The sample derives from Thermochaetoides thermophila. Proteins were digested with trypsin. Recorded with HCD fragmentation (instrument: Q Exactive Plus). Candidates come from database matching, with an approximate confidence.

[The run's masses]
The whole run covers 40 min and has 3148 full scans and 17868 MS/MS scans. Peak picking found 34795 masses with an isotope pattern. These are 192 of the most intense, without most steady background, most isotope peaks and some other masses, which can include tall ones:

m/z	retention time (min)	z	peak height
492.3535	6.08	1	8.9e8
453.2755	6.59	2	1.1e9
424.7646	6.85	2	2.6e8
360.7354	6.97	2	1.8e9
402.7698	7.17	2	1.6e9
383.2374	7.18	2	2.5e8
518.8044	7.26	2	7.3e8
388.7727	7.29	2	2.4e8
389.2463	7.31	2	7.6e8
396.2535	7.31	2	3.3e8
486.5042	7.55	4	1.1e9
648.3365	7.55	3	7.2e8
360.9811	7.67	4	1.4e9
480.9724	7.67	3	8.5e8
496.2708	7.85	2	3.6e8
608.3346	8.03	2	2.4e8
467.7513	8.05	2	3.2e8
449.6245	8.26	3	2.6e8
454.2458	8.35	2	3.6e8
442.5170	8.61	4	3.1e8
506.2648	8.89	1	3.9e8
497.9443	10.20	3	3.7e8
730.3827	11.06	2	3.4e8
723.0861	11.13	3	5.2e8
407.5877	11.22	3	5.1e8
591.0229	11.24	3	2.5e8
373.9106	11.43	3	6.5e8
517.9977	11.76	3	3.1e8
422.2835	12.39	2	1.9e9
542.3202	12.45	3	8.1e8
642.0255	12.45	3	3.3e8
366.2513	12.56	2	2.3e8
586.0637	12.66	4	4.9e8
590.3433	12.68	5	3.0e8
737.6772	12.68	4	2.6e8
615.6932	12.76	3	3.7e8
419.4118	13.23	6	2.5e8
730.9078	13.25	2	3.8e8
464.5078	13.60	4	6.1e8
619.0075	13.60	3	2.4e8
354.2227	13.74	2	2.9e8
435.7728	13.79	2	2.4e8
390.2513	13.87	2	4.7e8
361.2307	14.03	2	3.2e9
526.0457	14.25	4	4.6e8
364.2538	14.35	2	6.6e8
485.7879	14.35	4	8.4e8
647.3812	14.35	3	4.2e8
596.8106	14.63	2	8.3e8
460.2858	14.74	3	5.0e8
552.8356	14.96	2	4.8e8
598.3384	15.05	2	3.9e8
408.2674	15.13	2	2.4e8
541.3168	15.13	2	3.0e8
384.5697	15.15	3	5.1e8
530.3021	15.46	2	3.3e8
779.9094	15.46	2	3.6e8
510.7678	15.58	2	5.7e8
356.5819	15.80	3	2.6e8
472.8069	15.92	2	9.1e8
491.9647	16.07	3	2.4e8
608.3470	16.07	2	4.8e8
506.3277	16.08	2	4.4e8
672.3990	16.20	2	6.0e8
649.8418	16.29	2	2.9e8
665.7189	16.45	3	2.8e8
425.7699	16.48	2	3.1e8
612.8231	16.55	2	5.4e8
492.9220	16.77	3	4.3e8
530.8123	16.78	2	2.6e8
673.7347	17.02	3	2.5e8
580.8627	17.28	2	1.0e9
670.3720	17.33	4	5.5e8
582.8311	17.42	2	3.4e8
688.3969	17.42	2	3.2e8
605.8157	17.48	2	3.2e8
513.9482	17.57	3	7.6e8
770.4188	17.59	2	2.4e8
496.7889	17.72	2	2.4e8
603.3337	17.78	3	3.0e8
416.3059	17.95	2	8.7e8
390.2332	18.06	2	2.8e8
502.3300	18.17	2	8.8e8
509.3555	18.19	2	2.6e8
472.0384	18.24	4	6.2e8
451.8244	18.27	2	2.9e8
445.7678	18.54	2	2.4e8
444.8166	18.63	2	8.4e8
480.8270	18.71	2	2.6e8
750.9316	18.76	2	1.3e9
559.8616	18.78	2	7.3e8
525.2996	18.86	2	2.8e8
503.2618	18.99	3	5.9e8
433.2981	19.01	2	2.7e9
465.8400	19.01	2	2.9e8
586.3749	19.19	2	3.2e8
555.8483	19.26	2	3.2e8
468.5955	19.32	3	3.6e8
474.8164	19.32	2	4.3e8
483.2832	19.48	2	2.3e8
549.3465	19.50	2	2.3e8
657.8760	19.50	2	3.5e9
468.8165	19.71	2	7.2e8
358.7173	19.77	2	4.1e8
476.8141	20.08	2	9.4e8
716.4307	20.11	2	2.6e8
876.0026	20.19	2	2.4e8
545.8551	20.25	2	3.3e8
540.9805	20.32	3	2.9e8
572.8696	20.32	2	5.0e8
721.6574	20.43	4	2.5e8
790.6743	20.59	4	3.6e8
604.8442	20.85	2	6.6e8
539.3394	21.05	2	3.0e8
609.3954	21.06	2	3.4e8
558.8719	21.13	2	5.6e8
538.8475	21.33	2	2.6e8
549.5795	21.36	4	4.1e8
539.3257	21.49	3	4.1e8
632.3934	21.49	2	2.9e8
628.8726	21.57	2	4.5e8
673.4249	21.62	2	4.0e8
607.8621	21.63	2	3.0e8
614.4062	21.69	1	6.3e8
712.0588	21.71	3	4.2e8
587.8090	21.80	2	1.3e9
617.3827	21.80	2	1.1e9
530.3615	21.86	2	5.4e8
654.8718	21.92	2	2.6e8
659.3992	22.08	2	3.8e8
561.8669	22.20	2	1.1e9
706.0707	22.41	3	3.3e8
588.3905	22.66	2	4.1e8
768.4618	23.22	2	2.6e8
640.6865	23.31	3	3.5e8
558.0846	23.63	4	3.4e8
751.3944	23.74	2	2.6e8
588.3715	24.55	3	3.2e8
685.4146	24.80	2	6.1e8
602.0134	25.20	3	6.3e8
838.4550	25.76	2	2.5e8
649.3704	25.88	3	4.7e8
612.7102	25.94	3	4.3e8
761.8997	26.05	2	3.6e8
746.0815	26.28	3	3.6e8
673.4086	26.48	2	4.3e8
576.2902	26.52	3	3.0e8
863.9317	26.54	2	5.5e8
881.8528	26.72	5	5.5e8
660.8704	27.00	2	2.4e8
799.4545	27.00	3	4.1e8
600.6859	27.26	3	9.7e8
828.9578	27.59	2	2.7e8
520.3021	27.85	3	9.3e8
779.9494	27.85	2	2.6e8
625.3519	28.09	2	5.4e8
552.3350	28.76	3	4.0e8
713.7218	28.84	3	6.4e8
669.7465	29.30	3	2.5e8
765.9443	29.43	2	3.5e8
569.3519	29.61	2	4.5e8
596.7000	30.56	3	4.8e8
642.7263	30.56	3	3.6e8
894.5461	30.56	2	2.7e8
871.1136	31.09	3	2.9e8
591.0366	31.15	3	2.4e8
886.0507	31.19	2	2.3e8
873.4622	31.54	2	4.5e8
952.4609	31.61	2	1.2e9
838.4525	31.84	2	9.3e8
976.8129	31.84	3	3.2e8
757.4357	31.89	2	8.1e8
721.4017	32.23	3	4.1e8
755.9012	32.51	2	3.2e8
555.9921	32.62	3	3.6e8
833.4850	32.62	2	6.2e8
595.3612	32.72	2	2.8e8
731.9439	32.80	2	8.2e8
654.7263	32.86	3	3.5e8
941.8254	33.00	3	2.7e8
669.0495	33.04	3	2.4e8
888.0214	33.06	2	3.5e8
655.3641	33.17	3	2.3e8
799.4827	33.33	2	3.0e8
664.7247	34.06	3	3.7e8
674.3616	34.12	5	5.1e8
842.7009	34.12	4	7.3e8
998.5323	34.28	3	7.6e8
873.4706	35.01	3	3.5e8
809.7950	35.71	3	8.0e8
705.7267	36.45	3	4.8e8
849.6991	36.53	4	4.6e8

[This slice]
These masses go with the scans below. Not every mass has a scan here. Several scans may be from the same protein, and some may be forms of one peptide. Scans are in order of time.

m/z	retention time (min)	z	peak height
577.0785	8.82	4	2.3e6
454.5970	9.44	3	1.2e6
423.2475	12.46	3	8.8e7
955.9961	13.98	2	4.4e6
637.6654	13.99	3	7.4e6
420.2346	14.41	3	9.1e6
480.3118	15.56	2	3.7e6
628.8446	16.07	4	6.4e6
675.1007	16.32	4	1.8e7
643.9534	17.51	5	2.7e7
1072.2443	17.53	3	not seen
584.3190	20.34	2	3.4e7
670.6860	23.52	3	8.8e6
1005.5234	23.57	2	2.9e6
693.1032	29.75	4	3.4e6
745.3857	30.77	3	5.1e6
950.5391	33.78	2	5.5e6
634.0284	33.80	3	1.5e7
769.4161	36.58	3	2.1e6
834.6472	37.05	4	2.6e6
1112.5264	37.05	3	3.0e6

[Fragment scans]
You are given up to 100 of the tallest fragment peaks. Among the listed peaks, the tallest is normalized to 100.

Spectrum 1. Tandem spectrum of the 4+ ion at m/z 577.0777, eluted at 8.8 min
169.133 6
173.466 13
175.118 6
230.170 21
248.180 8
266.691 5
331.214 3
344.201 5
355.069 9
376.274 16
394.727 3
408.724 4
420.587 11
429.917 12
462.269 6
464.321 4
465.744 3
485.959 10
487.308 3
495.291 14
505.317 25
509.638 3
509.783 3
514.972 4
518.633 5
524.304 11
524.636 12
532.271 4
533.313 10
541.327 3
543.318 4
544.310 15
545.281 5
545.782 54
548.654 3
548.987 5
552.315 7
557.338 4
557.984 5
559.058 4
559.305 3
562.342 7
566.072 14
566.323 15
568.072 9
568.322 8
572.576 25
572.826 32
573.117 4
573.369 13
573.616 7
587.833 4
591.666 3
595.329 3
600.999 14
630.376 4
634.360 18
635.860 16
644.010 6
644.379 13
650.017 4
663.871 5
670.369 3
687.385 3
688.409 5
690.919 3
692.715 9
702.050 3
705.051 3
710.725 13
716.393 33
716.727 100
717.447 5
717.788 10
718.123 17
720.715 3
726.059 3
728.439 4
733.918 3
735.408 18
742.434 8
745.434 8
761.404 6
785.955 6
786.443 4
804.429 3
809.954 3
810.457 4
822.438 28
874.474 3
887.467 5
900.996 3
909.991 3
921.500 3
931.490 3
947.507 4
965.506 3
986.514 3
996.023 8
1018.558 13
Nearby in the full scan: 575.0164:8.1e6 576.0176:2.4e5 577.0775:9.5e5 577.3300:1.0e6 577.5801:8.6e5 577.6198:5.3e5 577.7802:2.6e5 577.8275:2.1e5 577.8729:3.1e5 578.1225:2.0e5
Best match: unidentified

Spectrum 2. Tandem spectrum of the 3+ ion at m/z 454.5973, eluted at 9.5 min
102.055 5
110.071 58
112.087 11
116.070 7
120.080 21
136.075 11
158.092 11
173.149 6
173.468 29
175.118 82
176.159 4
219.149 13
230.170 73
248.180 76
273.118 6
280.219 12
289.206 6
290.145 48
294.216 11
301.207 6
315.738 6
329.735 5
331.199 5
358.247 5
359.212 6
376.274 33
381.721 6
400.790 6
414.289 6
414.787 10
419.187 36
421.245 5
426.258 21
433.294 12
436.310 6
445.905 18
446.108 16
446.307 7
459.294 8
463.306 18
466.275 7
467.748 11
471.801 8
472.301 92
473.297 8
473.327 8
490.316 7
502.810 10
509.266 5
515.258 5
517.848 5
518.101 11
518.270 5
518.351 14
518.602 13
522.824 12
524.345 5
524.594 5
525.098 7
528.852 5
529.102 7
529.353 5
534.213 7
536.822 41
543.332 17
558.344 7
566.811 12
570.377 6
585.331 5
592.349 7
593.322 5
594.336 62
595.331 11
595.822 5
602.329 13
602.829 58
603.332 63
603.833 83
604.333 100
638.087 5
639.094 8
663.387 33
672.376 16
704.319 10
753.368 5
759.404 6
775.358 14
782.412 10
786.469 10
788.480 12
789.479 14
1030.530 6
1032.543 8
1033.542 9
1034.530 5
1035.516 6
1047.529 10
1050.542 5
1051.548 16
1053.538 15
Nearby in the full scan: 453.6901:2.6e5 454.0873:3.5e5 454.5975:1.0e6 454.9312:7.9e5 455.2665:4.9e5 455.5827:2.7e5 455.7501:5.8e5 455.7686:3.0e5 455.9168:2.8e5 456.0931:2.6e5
Best match: (+229.16)-K(+229.16)AGLDEDR (almost certain)
Matched peaks: 175.118 y_1, 290.145 y_2, 419.187 y_3, 534.213 y_4, 704.319 y_6, 775.358 y_7, 294.216 b_1^2, 329.735 b_2^2, 358.247 b_3^2, 414.787 b_4^2, 472.301 b_5^2, 536.822 b_6^2, 594.336 b_7^2, 158.092 y_1-NH3, 273.118 y_2-NH3, 585.331 b_7-H2O^2, 102.055 Imm-E, 112.087 Imm-R-NH3, 230.170 whole tag

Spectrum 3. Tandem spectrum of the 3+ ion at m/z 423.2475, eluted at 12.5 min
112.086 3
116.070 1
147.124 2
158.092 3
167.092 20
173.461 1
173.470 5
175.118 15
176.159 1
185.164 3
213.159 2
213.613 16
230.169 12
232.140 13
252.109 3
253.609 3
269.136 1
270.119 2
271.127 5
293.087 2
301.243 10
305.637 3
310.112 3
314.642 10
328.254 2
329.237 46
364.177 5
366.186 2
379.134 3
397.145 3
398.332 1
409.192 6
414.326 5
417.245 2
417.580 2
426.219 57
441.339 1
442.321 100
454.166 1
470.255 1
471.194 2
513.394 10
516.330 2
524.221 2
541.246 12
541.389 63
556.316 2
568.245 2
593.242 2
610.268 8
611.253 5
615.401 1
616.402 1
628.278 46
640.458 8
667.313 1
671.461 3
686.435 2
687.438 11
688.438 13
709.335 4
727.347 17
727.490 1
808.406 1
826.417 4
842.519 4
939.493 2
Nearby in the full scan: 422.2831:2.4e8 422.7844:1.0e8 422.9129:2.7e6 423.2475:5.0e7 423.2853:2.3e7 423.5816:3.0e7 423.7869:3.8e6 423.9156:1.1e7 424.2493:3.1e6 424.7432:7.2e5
Best match: (+229.16)-VLVVSDH(+57.02)GR (highly likely)
Matched peaks: 175.118 y_1, 232.140 y_2, 426.219 y_3, 213.613 y_3^2, 541.246 y_4, 271.127 y_4^2, 628.278 y_5, 314.642 y_5^2, 727.347 y_6, 364.177 y_6^2, 826.417 y_7, 939.493 y_8, 470.255 y_8^2, 329.237 b_1, 442.321 b_2, 541.389 b_3, 640.458 b_4, 727.490 b_5, 842.519 b_6, 158.092 y_1-NH3, 409.192 y_3-NH3, 524.221 y_4-NH3, 610.268 y_5-H2O, 611.253 y_5-NH3, 305.637 y_5-H2O^2, 709.335 y_6-H2O, 808.406 y_7-H2O, 301.243 a_1, 414.326 a_2, 513.394 a_3, 417.245 prec-H2O^3, 185.164 LV-CO internal, 213.159 LV internal, 252.109 H(+57.02)G internal, 310.112 DH(+57.02) internal, 379.134 SDH(+57.02)-H2O internal, 397.145 SDH(+57.02) internal, 454.166 SDH(+57.02)G internal, 112.086 Imm-R-NH3, 230.169 whole tag, 417.580 prec-H2O^3 isotope

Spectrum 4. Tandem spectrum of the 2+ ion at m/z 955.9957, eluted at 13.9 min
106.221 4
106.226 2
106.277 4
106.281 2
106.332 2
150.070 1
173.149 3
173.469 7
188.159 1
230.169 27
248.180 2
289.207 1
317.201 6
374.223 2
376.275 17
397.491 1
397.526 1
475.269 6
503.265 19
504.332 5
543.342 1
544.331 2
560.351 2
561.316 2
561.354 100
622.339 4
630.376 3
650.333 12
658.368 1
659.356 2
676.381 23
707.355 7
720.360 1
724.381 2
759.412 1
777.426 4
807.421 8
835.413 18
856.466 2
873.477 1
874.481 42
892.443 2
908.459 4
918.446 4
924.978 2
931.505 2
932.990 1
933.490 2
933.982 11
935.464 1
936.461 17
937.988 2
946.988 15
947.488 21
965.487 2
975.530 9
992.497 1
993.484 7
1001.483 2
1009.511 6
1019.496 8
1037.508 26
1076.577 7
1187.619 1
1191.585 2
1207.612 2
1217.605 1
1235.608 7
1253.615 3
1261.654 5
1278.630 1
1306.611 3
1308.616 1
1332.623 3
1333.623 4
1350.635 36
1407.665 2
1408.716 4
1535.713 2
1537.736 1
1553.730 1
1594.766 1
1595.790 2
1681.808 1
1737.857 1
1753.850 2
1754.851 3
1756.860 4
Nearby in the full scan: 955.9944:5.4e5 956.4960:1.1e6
Best match: (+229.16)-SGEFGQTTPTN(+0.98)GQK(+229.16) (almost certain)
Matched peaks: 376.275 y_1, 504.332 y_2, 561.354 y_3, 676.381 y_4, 777.426 y_5, 874.481 y_6, 975.530 y_7, 1076.577 y_8, 1261.654 y_10, 1408.716 y_11, 317.201 b_1, 374.223 b_2, 503.265 b_3, 650.333 b_4, 707.355 b_5, 835.413 b_6, 936.461 b_7, 1037.508 b_8, 1235.608 b_10, 1350.635 b_11, 1407.665 b_12, 1535.713 b_13, 543.342 y_3-H2O, 544.331 y_3-NH3, 658.368 y_4-H2O, 659.356 y_4-NH3, 759.412 y_5-H2O, 856.466 y_6-H2O, 918.446 b_7-H2O, 1019.496 b_8-H2O, 1217.605 b_10-H2O, 1332.623 b_11-H2O, 289.207 a_1, 475.269 a_3, 622.339 a_4, 807.421 a_6, 908.459 a_7, 1009.511 a_8, 1207.612 a_10, 946.988 prec-H2O^2, 947.488 prec-NH3^2, 230.169 whole tag, 1333.623 b_11-H2O isotope

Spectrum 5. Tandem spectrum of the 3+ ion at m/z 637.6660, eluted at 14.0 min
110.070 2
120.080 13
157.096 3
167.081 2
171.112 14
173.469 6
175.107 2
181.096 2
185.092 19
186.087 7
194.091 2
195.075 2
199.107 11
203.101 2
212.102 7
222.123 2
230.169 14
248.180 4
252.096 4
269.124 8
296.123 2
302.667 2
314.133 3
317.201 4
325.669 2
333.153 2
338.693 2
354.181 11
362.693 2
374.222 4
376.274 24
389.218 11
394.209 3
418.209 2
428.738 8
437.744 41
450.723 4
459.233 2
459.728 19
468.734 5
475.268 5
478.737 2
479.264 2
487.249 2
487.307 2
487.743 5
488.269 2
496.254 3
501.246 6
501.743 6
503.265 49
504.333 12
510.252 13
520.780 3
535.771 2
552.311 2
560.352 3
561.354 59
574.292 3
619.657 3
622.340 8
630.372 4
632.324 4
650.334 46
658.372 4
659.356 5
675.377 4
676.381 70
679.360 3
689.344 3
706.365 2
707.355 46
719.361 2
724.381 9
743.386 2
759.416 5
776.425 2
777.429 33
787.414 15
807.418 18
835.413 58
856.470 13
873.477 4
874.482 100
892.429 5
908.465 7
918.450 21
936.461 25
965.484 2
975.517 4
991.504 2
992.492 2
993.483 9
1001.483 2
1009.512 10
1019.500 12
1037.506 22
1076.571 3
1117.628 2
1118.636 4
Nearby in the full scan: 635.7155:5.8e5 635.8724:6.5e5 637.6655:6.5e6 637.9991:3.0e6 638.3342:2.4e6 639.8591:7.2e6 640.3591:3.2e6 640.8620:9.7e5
Same neutral mass as scan 4, in a different charge state and at about the same time. Shared peaks include scan 4's b_8, y_1, y_2, y_3, y_4, y_5, y_6 and y_8.
Best match: (+229.16)-SGEFGQTTPTN(+0.98)GQK(+229.16) (almost certain)
Matched peaks: 376.274 y_1, 504.333 y_2, 561.354 y_3, 676.381 y_4, 338.693 y_4^2, 777.429 y_5, 389.218 y_5^2, 874.482 y_6, 437.744 y_6^2, 488.269 y_7^2, 1076.571 y_8, 317.201 b_1, 374.222 b_2, 503.265 b_3, 650.334 b_4, 707.355 b_5, 835.413 b_6, 936.461 b_7, 1037.506 b_8, 487.307 y_2-NH3, 658.372 y_4-H2O, 659.356 y_4-NH3, 759.416 y_5-H2O, 856.470 y_6-H2O, 428.738 y_6-H2O^2, 479.264 y_7-H2O^2, 632.324 b_4-H2O, 689.344 b_5-H2O, 918.450 b_7-H2O, 1019.500 b_8-H2O, 475.268 a_3, 622.340 a_4, 679.360 a_5, 807.418 a_6, 908.465 a_7, 1009.512 a_8, 171.112 TP-CO internal, 175.107 TT-CO internal, 181.096 TP-H2O internal, 185.092 TT-H2O internal, 186.087 GQ internal, 199.107 TP internal, 203.101 TT internal, 296.123 PTN(+0.98)-H2O internal, 314.133 PTN(+0.98) internal, 333.153 FGQ internal, 120.080 Imm-F, 230.169 whole tag

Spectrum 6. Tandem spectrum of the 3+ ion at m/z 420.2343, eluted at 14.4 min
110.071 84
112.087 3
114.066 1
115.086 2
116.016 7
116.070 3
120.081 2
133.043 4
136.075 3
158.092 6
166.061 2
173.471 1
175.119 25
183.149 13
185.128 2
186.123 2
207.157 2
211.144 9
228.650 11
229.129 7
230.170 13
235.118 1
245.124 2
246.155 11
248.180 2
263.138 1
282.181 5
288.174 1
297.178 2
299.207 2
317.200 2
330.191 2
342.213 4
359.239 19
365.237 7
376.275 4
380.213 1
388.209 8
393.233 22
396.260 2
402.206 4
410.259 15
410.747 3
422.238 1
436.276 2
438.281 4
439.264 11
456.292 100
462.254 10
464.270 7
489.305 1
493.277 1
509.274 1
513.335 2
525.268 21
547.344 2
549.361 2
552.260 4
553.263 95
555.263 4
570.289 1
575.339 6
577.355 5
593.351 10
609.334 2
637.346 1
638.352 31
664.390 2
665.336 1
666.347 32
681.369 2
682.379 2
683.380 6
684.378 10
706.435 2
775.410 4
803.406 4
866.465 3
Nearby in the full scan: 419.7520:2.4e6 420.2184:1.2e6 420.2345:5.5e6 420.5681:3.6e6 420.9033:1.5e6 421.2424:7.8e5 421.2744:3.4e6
Best match: (+229.16)-YC(+57.02)IHPLAR (almost certain)
Matched peaks: 175.119 y_1, 246.155 y_2, 359.239 y_3, 456.292 y_4, 228.650 y_4^2, 593.351 y_5, 297.178 y_5^2, 706.435 y_6, 866.465 y_7, 393.233 b_1, 553.263 b_2, 666.347 b_3, 803.406 b_4, 402.206 b_4^2, 158.092 y_1-NH3, 229.129 y_2-NH3, 342.213 y_3-NH3, 438.281 y_4-H2O, 439.264 y_4-NH3, 365.237 a_1, 525.268 a_2, 638.352 a_3, 775.410 a_4, 183.149 PL-CO internal, 185.128 LA internal, 211.144 PL internal, 235.118 HP internal, 282.181 PLA internal, 110.071 Imm-H, 112.087 Imm-R-NH3, 133.043 Imm-C(cam), 136.075 Imm-Y, 230.170 whole tag

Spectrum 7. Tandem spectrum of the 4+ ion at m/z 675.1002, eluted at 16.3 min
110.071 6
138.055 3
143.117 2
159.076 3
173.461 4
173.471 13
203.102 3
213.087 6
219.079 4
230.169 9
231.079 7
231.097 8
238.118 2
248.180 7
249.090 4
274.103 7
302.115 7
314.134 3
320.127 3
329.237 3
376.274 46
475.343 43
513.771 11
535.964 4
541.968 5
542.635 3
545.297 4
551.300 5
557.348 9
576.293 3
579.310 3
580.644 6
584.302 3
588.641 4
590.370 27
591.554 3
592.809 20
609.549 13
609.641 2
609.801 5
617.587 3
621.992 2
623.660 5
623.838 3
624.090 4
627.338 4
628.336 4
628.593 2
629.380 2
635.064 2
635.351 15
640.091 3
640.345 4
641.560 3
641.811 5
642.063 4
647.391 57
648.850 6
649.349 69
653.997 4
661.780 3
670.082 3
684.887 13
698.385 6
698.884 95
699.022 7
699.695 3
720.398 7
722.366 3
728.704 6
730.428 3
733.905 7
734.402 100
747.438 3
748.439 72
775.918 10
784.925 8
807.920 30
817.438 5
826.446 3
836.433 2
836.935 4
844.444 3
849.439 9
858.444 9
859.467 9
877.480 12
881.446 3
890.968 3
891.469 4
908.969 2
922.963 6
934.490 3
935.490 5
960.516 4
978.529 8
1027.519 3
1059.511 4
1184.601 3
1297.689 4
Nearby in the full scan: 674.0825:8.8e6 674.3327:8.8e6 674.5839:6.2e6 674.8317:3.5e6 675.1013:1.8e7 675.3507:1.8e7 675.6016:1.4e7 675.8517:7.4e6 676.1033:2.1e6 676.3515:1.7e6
Best match: (+229.16)-VLDM(+15.99)RDD(+57.02)GTIVAMTETGDVK(+229.16) (less likely) / (+229.16)-VLDM(+15.99)RD(+57.02)DGTIVAMTETGDVK(+229.16) (less likely) / (+229.16)-VLDM(+15.99)RDDGTIVAM(+57.02)TETGDVK(+229.16) (less likely)
Positional isomers that this scan does not fully resolve.
Matched peaks, taking the likeliest candidate: 376.274 y_1, 475.343 y_2, 590.370 y_3, 647.391 y_4, 748.439 y_5, 877.480 y_6, 978.529 y_7, 640.345 y_10^2, 775.918 y_13^2, 329.237 b_1, 557.348 b_3, 629.380 y_4-H2O, 730.428 y_5-H2O, 859.467 y_6-H2O, 960.516 y_7-H2O, 274.103 TGD internal, 230.169 whole tag

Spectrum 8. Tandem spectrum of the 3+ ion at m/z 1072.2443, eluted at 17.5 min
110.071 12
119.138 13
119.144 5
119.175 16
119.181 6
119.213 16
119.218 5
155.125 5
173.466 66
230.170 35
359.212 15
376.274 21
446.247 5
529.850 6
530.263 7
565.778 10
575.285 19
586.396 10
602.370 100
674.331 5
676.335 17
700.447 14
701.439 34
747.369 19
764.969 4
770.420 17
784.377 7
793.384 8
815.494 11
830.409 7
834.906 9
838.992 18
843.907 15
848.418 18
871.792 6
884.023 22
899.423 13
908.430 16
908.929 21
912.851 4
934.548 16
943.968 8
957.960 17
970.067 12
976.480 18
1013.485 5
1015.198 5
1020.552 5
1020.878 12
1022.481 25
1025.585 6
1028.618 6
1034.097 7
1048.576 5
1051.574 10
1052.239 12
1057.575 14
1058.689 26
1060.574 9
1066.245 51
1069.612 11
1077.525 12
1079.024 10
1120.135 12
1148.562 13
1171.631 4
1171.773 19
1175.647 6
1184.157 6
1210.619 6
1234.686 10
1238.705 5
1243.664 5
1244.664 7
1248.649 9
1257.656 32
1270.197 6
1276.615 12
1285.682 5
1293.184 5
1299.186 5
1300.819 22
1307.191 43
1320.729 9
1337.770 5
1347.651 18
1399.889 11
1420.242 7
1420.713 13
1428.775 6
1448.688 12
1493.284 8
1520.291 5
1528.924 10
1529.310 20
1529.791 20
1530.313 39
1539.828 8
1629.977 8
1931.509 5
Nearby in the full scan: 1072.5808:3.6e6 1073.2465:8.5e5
Best match: (+229.16)-ESETATQTAQATHTEVEIK(+229.16)VPEK(+229.16) (highly likely)
Matched peaks: 376.274 y_1, 602.370 y_3, 701.439 y_4, 1058.689 y_5, 529.850 y_5^2, 1171.773 y_6, 586.396 y_6^2, 1300.819 y_7, 1399.889 y_8, 700.447 y_8^2, 1528.924 y_9, 764.969 y_9^2, 1629.977 y_10, 815.494 y_10^2, 884.023 y_11^2, 934.548 y_12^2, 970.067 y_13^2, 1034.097 y_14^2, 1069.612 y_15^2, 1120.135 y_16^2, 1184.157 y_17^2, 1234.686 y_18^2, 1270.197 y_19^2, 1320.729 y_20^2, 1428.775 y_22^2, 359.212 b_1, 446.247 b_2, 575.285 b_3, 676.335 b_4, 747.369 b_5, 848.418 b_6, 976.480 b_7, 1077.525 b_8, 1148.562 b_9, 1276.615 b_10, 1347.651 b_11, 1448.688 b_12, 793.384 b_13^2, 843.907 b_14^2, 908.430 b_15^2, 957.960 b_16^2, 1022.481 b_17^2, 1079.024 b_18^2, 1257.656 b_19^2, 1307.191 b_20^2, 1420.242 b_22^2, 1025.585 y_14-NH3^2, 1175.647 y_17-NH3^2, 830.409 b_6-H2O, 784.377 b_13-H2O^2, 834.906 b_14-H2O^2, 899.423 b_15-H2O^2, 1013.485 b_17-H2O^2, 1248.649 b_19-H2O^2, 1420.713 a_12, 1066.245 prec-H2O^3, 110.071 Imm-H, 230.170 whole tag, 908.929 b_15^2 isotope

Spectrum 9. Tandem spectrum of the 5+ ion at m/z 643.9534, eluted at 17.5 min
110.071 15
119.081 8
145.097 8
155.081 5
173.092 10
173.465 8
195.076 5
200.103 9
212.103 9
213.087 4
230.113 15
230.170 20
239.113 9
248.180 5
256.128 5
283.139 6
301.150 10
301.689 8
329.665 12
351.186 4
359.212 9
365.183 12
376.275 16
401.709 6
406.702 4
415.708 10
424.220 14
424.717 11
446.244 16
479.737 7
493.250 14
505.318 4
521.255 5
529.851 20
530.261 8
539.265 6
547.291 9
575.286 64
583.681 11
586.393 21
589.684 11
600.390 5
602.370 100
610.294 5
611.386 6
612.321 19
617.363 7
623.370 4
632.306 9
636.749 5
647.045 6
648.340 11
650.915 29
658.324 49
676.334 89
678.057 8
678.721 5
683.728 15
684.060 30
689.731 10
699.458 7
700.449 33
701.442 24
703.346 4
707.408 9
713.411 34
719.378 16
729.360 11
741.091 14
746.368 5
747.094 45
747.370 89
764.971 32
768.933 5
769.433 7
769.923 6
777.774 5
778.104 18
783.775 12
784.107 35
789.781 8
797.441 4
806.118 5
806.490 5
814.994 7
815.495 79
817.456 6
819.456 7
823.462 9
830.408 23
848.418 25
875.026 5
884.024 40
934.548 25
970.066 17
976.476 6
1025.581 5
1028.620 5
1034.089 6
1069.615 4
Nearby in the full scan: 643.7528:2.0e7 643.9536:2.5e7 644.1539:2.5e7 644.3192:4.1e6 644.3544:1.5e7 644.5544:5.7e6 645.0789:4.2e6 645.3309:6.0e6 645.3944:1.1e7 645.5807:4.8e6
Best match: (+229.16)-ESETATQTAQATHTEVEIK(+229.16)VPEK(+229.16) picked at isotope +1 (almost certain)
Matched peaks: 376.275 y_1, 505.318 y_2, 602.370 y_3, 301.689 y_3^2, 701.442 y_4, 529.851 y_5^2, 586.393 y_6^2, 650.915 y_7^2, 700.449 y_8^2, 764.971 y_9^2, 815.495 y_10^2, 884.024 y_11^2, 589.684 y_11^3, 934.548 y_12^2, 623.370 y_12^3, 970.066 y_13^2, 647.045 y_13^3, 1034.089 y_14^2, 689.731 y_14^3, 1069.615 y_15^2, 713.411 y_15^3, 747.094 y_16^3, 789.781 y_17^3, 823.462 y_18^3, 359.212 b_1, 446.244 b_2, 575.286 b_3, 676.334 b_4, 747.370 b_5, 848.418 b_6, 976.476 b_7, 806.490 y_10-H2O^2, 875.026 y_11-H2O^2, 1025.581 y_14-NH3^2, 658.324 b_4-H2O, 729.360 b_5-H2O, 830.408 b_6-H2O, 547.291 a_3, 648.340 a_4, 719.378 a_5, 145.097 TA-CO internal, 155.081 TA-H2O internal, 173.092 TA internal, 200.103 AQ internal, 212.103 TQ-H2O internal, 230.113 TQ internal, 239.113 TH internal, 283.139 ATQ-H2O internal, 301.150 ATQ internal, 600.390 EIK(+229.16) internal, 699.458 VEIK(+229.16) internal, 110.071 Imm-H, 230.170 whole tag

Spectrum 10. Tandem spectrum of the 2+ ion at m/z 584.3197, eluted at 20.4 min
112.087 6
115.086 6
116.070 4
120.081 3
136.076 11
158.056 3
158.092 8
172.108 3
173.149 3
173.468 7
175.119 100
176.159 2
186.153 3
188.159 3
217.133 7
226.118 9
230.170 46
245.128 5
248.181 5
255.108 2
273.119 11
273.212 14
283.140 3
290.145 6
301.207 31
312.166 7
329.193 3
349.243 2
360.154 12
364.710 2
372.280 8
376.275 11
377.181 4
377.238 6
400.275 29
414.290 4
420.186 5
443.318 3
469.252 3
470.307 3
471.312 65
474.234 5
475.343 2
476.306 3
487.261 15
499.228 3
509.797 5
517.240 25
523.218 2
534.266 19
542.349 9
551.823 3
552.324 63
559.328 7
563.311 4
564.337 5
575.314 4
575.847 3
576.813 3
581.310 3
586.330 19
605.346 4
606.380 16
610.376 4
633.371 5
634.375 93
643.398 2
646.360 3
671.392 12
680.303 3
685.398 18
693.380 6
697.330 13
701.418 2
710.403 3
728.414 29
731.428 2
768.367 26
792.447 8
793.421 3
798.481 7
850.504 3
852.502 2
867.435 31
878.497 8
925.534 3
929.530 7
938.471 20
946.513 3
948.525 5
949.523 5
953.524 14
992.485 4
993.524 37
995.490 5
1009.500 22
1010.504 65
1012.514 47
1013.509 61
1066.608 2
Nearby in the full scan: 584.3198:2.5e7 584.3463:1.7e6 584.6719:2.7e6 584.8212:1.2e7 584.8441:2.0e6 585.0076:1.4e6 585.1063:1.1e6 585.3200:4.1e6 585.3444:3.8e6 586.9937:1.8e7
Best match: (+229.16)-AVAYPFDR (almost certain)
Matched peaks: 175.119 y_1, 290.145 y_2, 534.266 y_4, 697.330 y_5, 768.367 y_6, 867.435 y_7, 301.207 b_1, 400.275 b_2, 471.312 b_3, 634.375 b_4, 731.428 b_5, 878.497 b_6, 993.524 b_7, 158.092 y_1-NH3, 273.119 y_2-NH3, 420.186 y_3-NH3, 517.240 y_4-NH3, 680.303 y_5-NH3, 273.212 a_1, 372.280 a_2, 443.318 a_3, 606.380 a_4, 850.504 a_6, 575.314 prec-H2O^2, 217.133 PF-CO internal, 245.128 PF internal, 360.154 PFD internal, 523.218 YPFD internal, 112.087 Imm-R-NH3, 120.081 Imm-F, 136.076 Imm-Y, 230.170 whole tag
Probably mixed in: (+229.16)-ALQEGPQIVVGTPGR, charge 3, m/z 584.34; its peaks: 329.193 y_3, 414.290 b_2, 487.261 y_5, 542.349 b_3, 586.330 y_6, 671.392 b_4, 685.398 y_7, 728.414 b_5, 798.481 y_8, 953.524 b_7, 1066.608 b_8

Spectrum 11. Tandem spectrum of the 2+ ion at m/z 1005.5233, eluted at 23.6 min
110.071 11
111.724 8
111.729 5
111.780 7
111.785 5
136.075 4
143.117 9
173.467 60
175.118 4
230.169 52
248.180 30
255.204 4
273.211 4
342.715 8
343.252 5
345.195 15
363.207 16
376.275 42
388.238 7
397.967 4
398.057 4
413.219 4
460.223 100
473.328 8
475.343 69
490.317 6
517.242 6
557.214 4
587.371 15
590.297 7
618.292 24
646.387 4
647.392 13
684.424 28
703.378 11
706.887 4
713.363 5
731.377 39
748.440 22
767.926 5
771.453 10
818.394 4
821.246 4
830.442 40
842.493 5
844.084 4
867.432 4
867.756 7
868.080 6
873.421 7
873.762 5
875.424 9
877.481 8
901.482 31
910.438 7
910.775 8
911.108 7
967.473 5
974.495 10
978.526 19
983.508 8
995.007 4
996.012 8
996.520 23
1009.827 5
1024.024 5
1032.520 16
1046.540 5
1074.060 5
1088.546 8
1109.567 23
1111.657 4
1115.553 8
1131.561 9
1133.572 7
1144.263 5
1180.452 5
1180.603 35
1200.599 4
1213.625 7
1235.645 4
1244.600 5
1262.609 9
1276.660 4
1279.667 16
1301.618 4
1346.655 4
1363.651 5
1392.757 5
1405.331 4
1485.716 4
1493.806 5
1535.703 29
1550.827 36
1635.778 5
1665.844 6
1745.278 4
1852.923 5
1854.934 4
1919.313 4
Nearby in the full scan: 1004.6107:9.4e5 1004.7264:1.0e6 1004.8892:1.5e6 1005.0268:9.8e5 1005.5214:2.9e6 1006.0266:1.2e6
Best match: (+229.16)-DDGTIVAMTETGDVK(+229.16) (almost certain)
Matched peaks: 376.275 y_1, 475.343 y_2, 647.392 y_4, 748.440 y_5, 877.481 y_6, 978.526 y_7, 1109.567 y_8, 1180.603 y_9, 1279.667 y_10, 1392.757 y_11, 1493.806 y_12, 1550.827 y_13, 1665.844 y_14, 345.195 b_1, 460.223 b_2, 517.242 b_3, 618.292 b_4, 731.377 b_5, 830.442 b_6, 901.482 b_7, 1032.520 b_8, 1133.572 b_9, 1262.609 b_10, 1363.651 b_11, 1535.703 b_13, 713.363 b_5-H2O, 1115.553 b_9-H2O, 1244.600 b_10-H2O, 590.297 a_4, 703.378 a_5, 996.520 prec-H2O^2, 230.169 whole tag

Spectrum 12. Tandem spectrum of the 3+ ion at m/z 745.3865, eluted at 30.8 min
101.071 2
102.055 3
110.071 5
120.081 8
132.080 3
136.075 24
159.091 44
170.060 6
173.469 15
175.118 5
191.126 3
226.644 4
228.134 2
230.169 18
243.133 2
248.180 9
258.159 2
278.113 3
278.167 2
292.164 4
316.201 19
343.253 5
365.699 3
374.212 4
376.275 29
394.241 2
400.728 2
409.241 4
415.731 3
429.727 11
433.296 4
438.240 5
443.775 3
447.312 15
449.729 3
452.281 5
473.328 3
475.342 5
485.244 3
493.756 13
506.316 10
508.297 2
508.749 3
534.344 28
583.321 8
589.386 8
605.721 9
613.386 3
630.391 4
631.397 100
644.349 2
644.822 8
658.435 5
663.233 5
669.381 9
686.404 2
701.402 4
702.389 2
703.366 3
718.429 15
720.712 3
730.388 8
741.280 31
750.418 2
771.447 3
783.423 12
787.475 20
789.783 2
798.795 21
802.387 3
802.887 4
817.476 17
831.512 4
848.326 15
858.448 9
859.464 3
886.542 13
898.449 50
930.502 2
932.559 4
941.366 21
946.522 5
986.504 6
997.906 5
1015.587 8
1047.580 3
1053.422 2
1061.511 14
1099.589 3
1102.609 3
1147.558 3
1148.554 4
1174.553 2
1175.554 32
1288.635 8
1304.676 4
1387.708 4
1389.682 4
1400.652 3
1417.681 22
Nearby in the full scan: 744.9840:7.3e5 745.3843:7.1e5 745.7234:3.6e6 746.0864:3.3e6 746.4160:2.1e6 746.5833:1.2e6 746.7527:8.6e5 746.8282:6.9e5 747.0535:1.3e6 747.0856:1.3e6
Best match: (+229.16)-LYYNDYNLEWPSAK(+229.16) (almost certain)
Matched peaks: 376.275 y_1, 447.312 y_2, 534.344 y_3, 631.397 y_4, 316.201 y_4^2, 817.476 y_5, 409.241 y_5^2, 946.522 y_6, 343.253 b_1, 506.316 b_2, 669.381 b_3, 783.423 b_4, 898.449 b_5, 1061.511 b_6, 1175.554 b_7, 1288.635 b_8, 1417.681 b_9, 613.386 y_4-H2O, 400.728 y_5-NH3^2, 1400.652 b_9-NH3, 1147.558 a_7, 1389.682 a_9, 228.134 NL internal, 243.133 LE internal, 278.113 YN internal, 102.055 Imm-E, 136.075 Imm-Y, 159.091 Imm-W, 230.169 whole tag, 1148.554 a_7 isotope
Probably mixed in: (+229.16)-TITLEVESSDTIENVK(+229.16), charge 3, m/z 746.08; its peaks: 475.342 y_2, 589.386 y_3, 658.435 b_4, 718.429 y_4, 787.475 b_5, 831.512 y_5, 886.542 b_6, 932.559 y_6, 1015.587 b_7, 1047.580 y_7, 1304.676 b_10

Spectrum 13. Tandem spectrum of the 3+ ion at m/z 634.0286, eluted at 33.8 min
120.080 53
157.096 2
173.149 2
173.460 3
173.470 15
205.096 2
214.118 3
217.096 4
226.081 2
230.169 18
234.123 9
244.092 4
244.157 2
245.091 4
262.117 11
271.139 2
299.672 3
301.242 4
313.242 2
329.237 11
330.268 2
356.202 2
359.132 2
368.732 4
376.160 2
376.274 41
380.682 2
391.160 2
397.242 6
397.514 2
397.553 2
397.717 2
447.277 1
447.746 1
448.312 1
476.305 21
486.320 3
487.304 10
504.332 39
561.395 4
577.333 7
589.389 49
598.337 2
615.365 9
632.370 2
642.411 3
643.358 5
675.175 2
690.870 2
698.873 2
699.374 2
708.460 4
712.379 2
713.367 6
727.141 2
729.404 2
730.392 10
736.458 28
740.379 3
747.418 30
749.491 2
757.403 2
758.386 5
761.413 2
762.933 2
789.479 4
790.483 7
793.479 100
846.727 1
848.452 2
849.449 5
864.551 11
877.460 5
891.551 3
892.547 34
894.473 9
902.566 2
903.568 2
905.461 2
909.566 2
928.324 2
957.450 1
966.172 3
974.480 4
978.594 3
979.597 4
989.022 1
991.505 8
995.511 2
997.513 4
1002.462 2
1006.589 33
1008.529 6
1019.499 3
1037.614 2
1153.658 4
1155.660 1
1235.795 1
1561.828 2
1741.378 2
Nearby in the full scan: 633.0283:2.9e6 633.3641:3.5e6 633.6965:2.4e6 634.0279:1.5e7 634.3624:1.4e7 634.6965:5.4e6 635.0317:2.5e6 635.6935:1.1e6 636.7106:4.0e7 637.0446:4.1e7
Best match: (+229.16)-VFLFGVNFNEQK(+229.16) (almost certain)
Matched peaks: 376.274 y_1, 504.332 y_2, 747.418 y_4, 447.746 y_5^2, 1008.529 y_6, 329.237 b_1, 476.305 b_2, 589.389 b_3, 736.458 b_4, 793.479 b_5, 892.547 b_6, 1006.589 b_7, 1153.658 b_8, 486.320 y_2-H2O, 487.304 y_2-NH3, 244.157 y_2-NH3^2, 615.365 y_3-H2O, 729.404 y_4-H2O, 730.392 y_4-NH3, 877.460 y_5-NH3, 991.505 y_6-NH3, 301.242 a_1, 448.312 a_2, 561.395 a_3, 708.460 a_4, 864.551 a_6, 978.594 a_7, 157.096 GV internal, 205.096 FG internal, 214.118 VN internal, 226.081 NE-H2O internal, 234.123 NF-CO internal, 244.092 NE internal, 262.117 NF internal, 271.139 GVN internal, 376.160 NFN internal, 391.160 FNE internal, 120.080 Imm-F, 230.169 whole tag

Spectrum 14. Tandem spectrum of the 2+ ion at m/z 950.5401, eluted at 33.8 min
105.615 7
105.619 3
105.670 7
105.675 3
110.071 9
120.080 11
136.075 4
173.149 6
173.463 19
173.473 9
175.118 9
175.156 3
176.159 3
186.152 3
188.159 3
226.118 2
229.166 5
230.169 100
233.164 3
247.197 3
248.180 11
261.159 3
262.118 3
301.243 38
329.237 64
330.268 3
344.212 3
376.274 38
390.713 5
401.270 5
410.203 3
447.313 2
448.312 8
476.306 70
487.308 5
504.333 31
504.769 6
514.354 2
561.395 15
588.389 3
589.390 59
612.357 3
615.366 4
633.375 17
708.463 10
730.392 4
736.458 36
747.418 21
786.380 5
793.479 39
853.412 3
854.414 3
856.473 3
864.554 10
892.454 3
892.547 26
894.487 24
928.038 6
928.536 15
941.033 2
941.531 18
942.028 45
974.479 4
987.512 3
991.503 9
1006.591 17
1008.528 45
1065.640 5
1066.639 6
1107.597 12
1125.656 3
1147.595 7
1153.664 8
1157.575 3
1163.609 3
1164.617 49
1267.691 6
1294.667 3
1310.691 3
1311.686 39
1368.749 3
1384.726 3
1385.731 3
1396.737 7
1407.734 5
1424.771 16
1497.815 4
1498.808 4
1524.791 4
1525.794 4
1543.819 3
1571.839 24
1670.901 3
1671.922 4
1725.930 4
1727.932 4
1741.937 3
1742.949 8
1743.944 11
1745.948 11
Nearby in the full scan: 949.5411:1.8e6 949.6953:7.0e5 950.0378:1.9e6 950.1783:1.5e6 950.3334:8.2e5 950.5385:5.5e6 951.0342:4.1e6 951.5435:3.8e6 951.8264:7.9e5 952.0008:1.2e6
The same neutral mass as scan 13, at another charge and at about the same time. Recurring here: that scan's b_5, b_6, b_7, b_8, y_1, y_2, y_4 and y_6.
Best match: (+229.16)-VFLFGVNFNEQK(+229.16) (almost certain)
Matched peaks: 376.274 y_1, 504.333 y_2, 633.375 y_3, 747.418 y_4, 894.487 y_5, 1008.528 y_6, 504.769 y_6^2, 1107.597 y_7, 1164.617 y_8, 1311.686 y_9, 1424.771 y_10, 1571.839 y_11, 329.237 b_1, 476.306 b_2, 589.390 b_3, 736.458 b_4, 793.479 b_5, 892.547 b_6, 1006.591 b_7, 1153.664 b_8, 1267.691 b_9, 1396.737 b_10, 1524.791 b_11, 487.308 y_2-NH3, 615.366 y_3-H2O, 730.392 y_4-NH3, 991.503 y_6-NH3, 1147.595 y_8-NH3, 1294.667 y_9-NH3, 1407.734 y_10-NH3, 301.243 a_1, 448.312 a_2, 561.395 a_3, 708.463 a_4, 864.554 a_6, 1125.656 a_8, 1368.749 a_10, 941.531 prec-H2O^2, 942.028 prec-NH3^2, 233.164 FL-CO internal, 261.159 FL internal, 262.118 NF internal, 120.080 Imm-F, 230.169 whole tag, 1525.794 b_11 isotope

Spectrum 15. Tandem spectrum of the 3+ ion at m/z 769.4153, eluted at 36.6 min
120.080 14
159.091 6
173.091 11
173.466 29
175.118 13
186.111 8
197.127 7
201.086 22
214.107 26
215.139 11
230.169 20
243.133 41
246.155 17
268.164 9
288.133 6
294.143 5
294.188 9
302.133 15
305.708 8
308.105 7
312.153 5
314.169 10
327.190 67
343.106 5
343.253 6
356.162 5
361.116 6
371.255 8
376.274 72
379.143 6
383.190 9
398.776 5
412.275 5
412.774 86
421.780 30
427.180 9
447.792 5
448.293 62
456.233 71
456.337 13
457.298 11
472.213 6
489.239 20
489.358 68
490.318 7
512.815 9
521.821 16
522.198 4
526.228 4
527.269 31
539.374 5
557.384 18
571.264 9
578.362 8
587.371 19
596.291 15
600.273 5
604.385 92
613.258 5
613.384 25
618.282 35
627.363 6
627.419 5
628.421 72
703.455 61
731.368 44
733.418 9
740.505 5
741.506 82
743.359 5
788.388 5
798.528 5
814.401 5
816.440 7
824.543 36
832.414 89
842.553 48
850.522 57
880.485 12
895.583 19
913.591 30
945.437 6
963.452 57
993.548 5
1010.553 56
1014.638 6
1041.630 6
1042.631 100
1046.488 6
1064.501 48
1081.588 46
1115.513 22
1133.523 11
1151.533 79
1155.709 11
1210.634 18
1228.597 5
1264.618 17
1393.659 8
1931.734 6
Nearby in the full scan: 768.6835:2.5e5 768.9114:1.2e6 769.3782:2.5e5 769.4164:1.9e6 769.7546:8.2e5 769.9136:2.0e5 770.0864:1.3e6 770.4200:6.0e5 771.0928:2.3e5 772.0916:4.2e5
Best match: (+229.16)-IITALTAELSTMTIENEAR (almost certain)
Matched peaks: 175.118 y_1, 246.155 y_2, 489.239 y_4, 618.282 y_5, 731.368 y_6, 832.414 y_7, 963.452 y_8, 1064.501 y_9, 1151.533 y_10, 1264.618 y_11, 1393.659 y_12, 343.253 b_1, 456.337 b_2, 557.384 b_3, 628.421 b_4, 741.506 b_5, 842.553 b_6, 913.591 b_7, 1042.631 b_8, 1155.709 b_9, 472.213 y_4-NH3, 600.273 y_5-H2O, 814.401 y_7-H2O, 945.437 y_8-H2O, 1046.488 y_9-H2O, 1133.523 y_10-H2O, 539.374 b_3-H2O, 824.543 b_6-H2O, 895.583 b_7-H2O, 1014.638 a_8, 302.133 TAE internal, 314.169 AEL internal, 230.169 whole tag

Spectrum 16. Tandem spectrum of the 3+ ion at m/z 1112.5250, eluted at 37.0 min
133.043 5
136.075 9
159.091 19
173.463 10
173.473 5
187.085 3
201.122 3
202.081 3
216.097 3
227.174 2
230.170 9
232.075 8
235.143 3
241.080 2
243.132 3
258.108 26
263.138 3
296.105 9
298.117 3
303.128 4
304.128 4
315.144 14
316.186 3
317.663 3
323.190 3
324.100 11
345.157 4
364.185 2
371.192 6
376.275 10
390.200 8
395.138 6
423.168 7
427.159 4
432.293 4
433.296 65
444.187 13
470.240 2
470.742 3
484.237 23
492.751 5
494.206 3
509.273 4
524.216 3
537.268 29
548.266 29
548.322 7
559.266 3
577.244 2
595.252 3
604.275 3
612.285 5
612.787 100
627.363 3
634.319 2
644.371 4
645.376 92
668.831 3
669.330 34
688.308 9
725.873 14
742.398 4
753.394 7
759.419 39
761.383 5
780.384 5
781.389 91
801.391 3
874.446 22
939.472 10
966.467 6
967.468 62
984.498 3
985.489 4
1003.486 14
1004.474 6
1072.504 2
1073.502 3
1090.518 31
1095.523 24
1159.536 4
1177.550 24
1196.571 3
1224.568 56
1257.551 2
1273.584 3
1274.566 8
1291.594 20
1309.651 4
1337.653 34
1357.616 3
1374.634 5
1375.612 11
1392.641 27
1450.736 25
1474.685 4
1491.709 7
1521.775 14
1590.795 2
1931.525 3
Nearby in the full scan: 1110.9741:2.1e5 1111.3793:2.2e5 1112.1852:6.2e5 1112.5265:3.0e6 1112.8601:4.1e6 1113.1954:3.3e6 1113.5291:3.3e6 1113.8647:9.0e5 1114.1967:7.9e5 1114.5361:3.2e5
Best match: (+229.16)-C(+57.02)FPFWQELLAC(+57.02)YVTNSSEDNPDGK(+229.16) (almost certain)
Matched peaks: 376.275 y_1, 433.296 y_2, 548.322 y_3, 645.376 y_4, 323.190 y_4^2, 759.419 y_5, 874.446 y_6, 1003.486 y_7, 1090.518 y_8, 1177.550 y_9, 1291.594 y_10, 1392.641 y_11, 1491.709 y_12, 390.200 b_1, 537.268 b_2, 634.319 b_3, 781.389 b_4, 967.468 b_5, 1095.523 b_6, 1224.568 b_7, 1337.653 b_8, 1450.736 b_9, 1521.775 b_10, 627.363 y_4-H2O, 742.398 y_5-NH3, 1072.504 y_8-H2O, 1159.536 y_9-H2O, 1273.584 y_10-H2O, 1274.566 y_10-NH3, 1374.634 y_11-H2O, 1375.612 y_11-NH3, 688.308 y_11-NH3^2, 1474.685 y_12-NH3, 509.273 a_2, 753.394 a_4, 939.472 a_5, 1196.571 a_7, 1309.651 a_8, 201.122 VT internal, 202.081 NS internal, 216.097 TN internal, 227.174 LL internal, 232.075 AC(+57.02) internal, 235.143 YV-CO internal, 243.132 EL internal, 258.108 QE internal, 263.138 YV internal, 296.105 C(+57.02)Y-CO internal, 303.128 TNS internal, 315.144 WQ internal, 324.100 C(+57.02)Y internal, 345.157 LAC(+57.02) internal, 364.185 YVT internal, 371.192 QEL internal, 395.138 AC(+57.02)Y internal, 423.168 C(+57.02)YV internal, 444.187 WQE internal, 494.206 AC(+57.02)YV internal, 524.216 C(+57.02)YVT internal, 559.266 PFWQ internal, 801.391 PFWQEL internal, 133.043 Imm-C(cam), 136.075 Imm-Y, 159.091 Imm-W, 230.170 whole tag, 1073.502 y_8-H2O isotope

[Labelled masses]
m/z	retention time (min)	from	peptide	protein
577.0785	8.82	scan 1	unassigned	-
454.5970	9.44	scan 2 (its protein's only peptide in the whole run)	(+229.16)-K(+229.16)AGLDEDR	Putative U4/U6 small nuclear ribonucleoprotein (G0RZH2) (rests on one peptide)
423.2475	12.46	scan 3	(+229.16)-VLVVSDH(+57.02)GR	Putative woronin body protein (G0S1L2)
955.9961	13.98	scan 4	(+229.16)-SGEFGQTTPTN(+0.98)GQK(+229.16)	Beta-xylanase (G0S8P5)
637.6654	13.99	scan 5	(+229.16)-SGEFGQTTPTN(+0.98)GQK(+229.16)	Beta-xylanase (G0S8P5)
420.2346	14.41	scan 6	(+229.16)-YC(+57.02)IHPLAR	Ribosomal protein s13-like protein (G0S836)
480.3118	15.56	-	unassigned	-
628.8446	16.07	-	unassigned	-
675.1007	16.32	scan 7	(+229.16)-VLDM(+15.99)RDD(+57.02)GTIVAMTETGDVK(+229.16) (only a guess)	Putative woronin body protein (G0S1L2), if the peptide is right
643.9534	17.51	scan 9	(+229.16)-ESETATQTAQATHTEVEIK(+229.16)VPEK(+229.16) picked at isotope +1	Putative woronin body protein (G0S1L2)
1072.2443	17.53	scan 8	(+229.16)-ESETATQTAQATHTEVEIK(+229.16)VPEK(+229.16)	Putative woronin body protein (G0S1L2)
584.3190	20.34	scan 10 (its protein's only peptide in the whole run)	(+229.16)-AVAYPFDR	Serine-threonine kinase receptor-associated protein (G0RZS7) (rests on one peptide)
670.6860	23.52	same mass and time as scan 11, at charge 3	(+229.16)-DDGTIVAMTETGDVK(+229.16)	Putative woronin body protein (G0S1L2)
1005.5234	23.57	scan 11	(+229.16)-DDGTIVAMTETGDVK(+229.16)	Putative woronin body protein (G0S1L2)
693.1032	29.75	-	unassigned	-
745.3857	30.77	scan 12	(+229.16)-LYYNDYNLEWPSAK(+229.16)	Beta-xylanase (G0S8P5)
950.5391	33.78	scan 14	(+229.16)-VFLFGVNFNEQK(+229.16)	Ribosomal protein s13-like protein (G0S836)
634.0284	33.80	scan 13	(+229.16)-VFLFGVNFNEQK(+229.16)	Ribosomal protein s13-like protein (G0S836)
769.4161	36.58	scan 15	(+229.16)-IITALTAELSTMTIENEAR	Ribosomal protein s13-like protein (G0S836)
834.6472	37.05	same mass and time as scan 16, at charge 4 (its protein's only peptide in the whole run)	(+229.16)-C(+57.02)FPFWQELLAC(+57.02)YVTNSSEDNPDGK(+229.16)	NADH dehydrogenase [ubiquinone] iron-sulfur protein 5 (G0SG48) (rests on one peptide)
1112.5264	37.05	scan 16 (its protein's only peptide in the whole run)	(+229.16)-C(+57.02)FPFWQELLAC(+57.02)YVTNSSEDNPDGK(+229.16)	NADH dehydrogenase [ubiquinone] iron-sulfur protein 5 (G0SG48) (rests on one peptide)

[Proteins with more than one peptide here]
- Scans 3, 8, 9 and 11: 3 peptides of Putative woronin body protein (CTHT_0014000, G0S1L2, Chaetomium thermophilum). These scans cover residues 82-104, 463-477 and 505-513 of its 527 residues. Scan 7 may belong here too.
- Scans 4, 5 and 12: 2 peptides of Beta-xylanase (CTHT_0039870, G0S8P5, Chaetomium thermophilum). These scans cover residues 71-84 and 204-217 of its 369 residues.
- Scans 6, 13, 14 and 15: 3 peptides of Ribosomal protein s13-like protein (CTHT_0029240, G0S836, Chaetomium thermophilum). These scans cover residues 2-13, 37-44 and 52-70 of its 119 residues.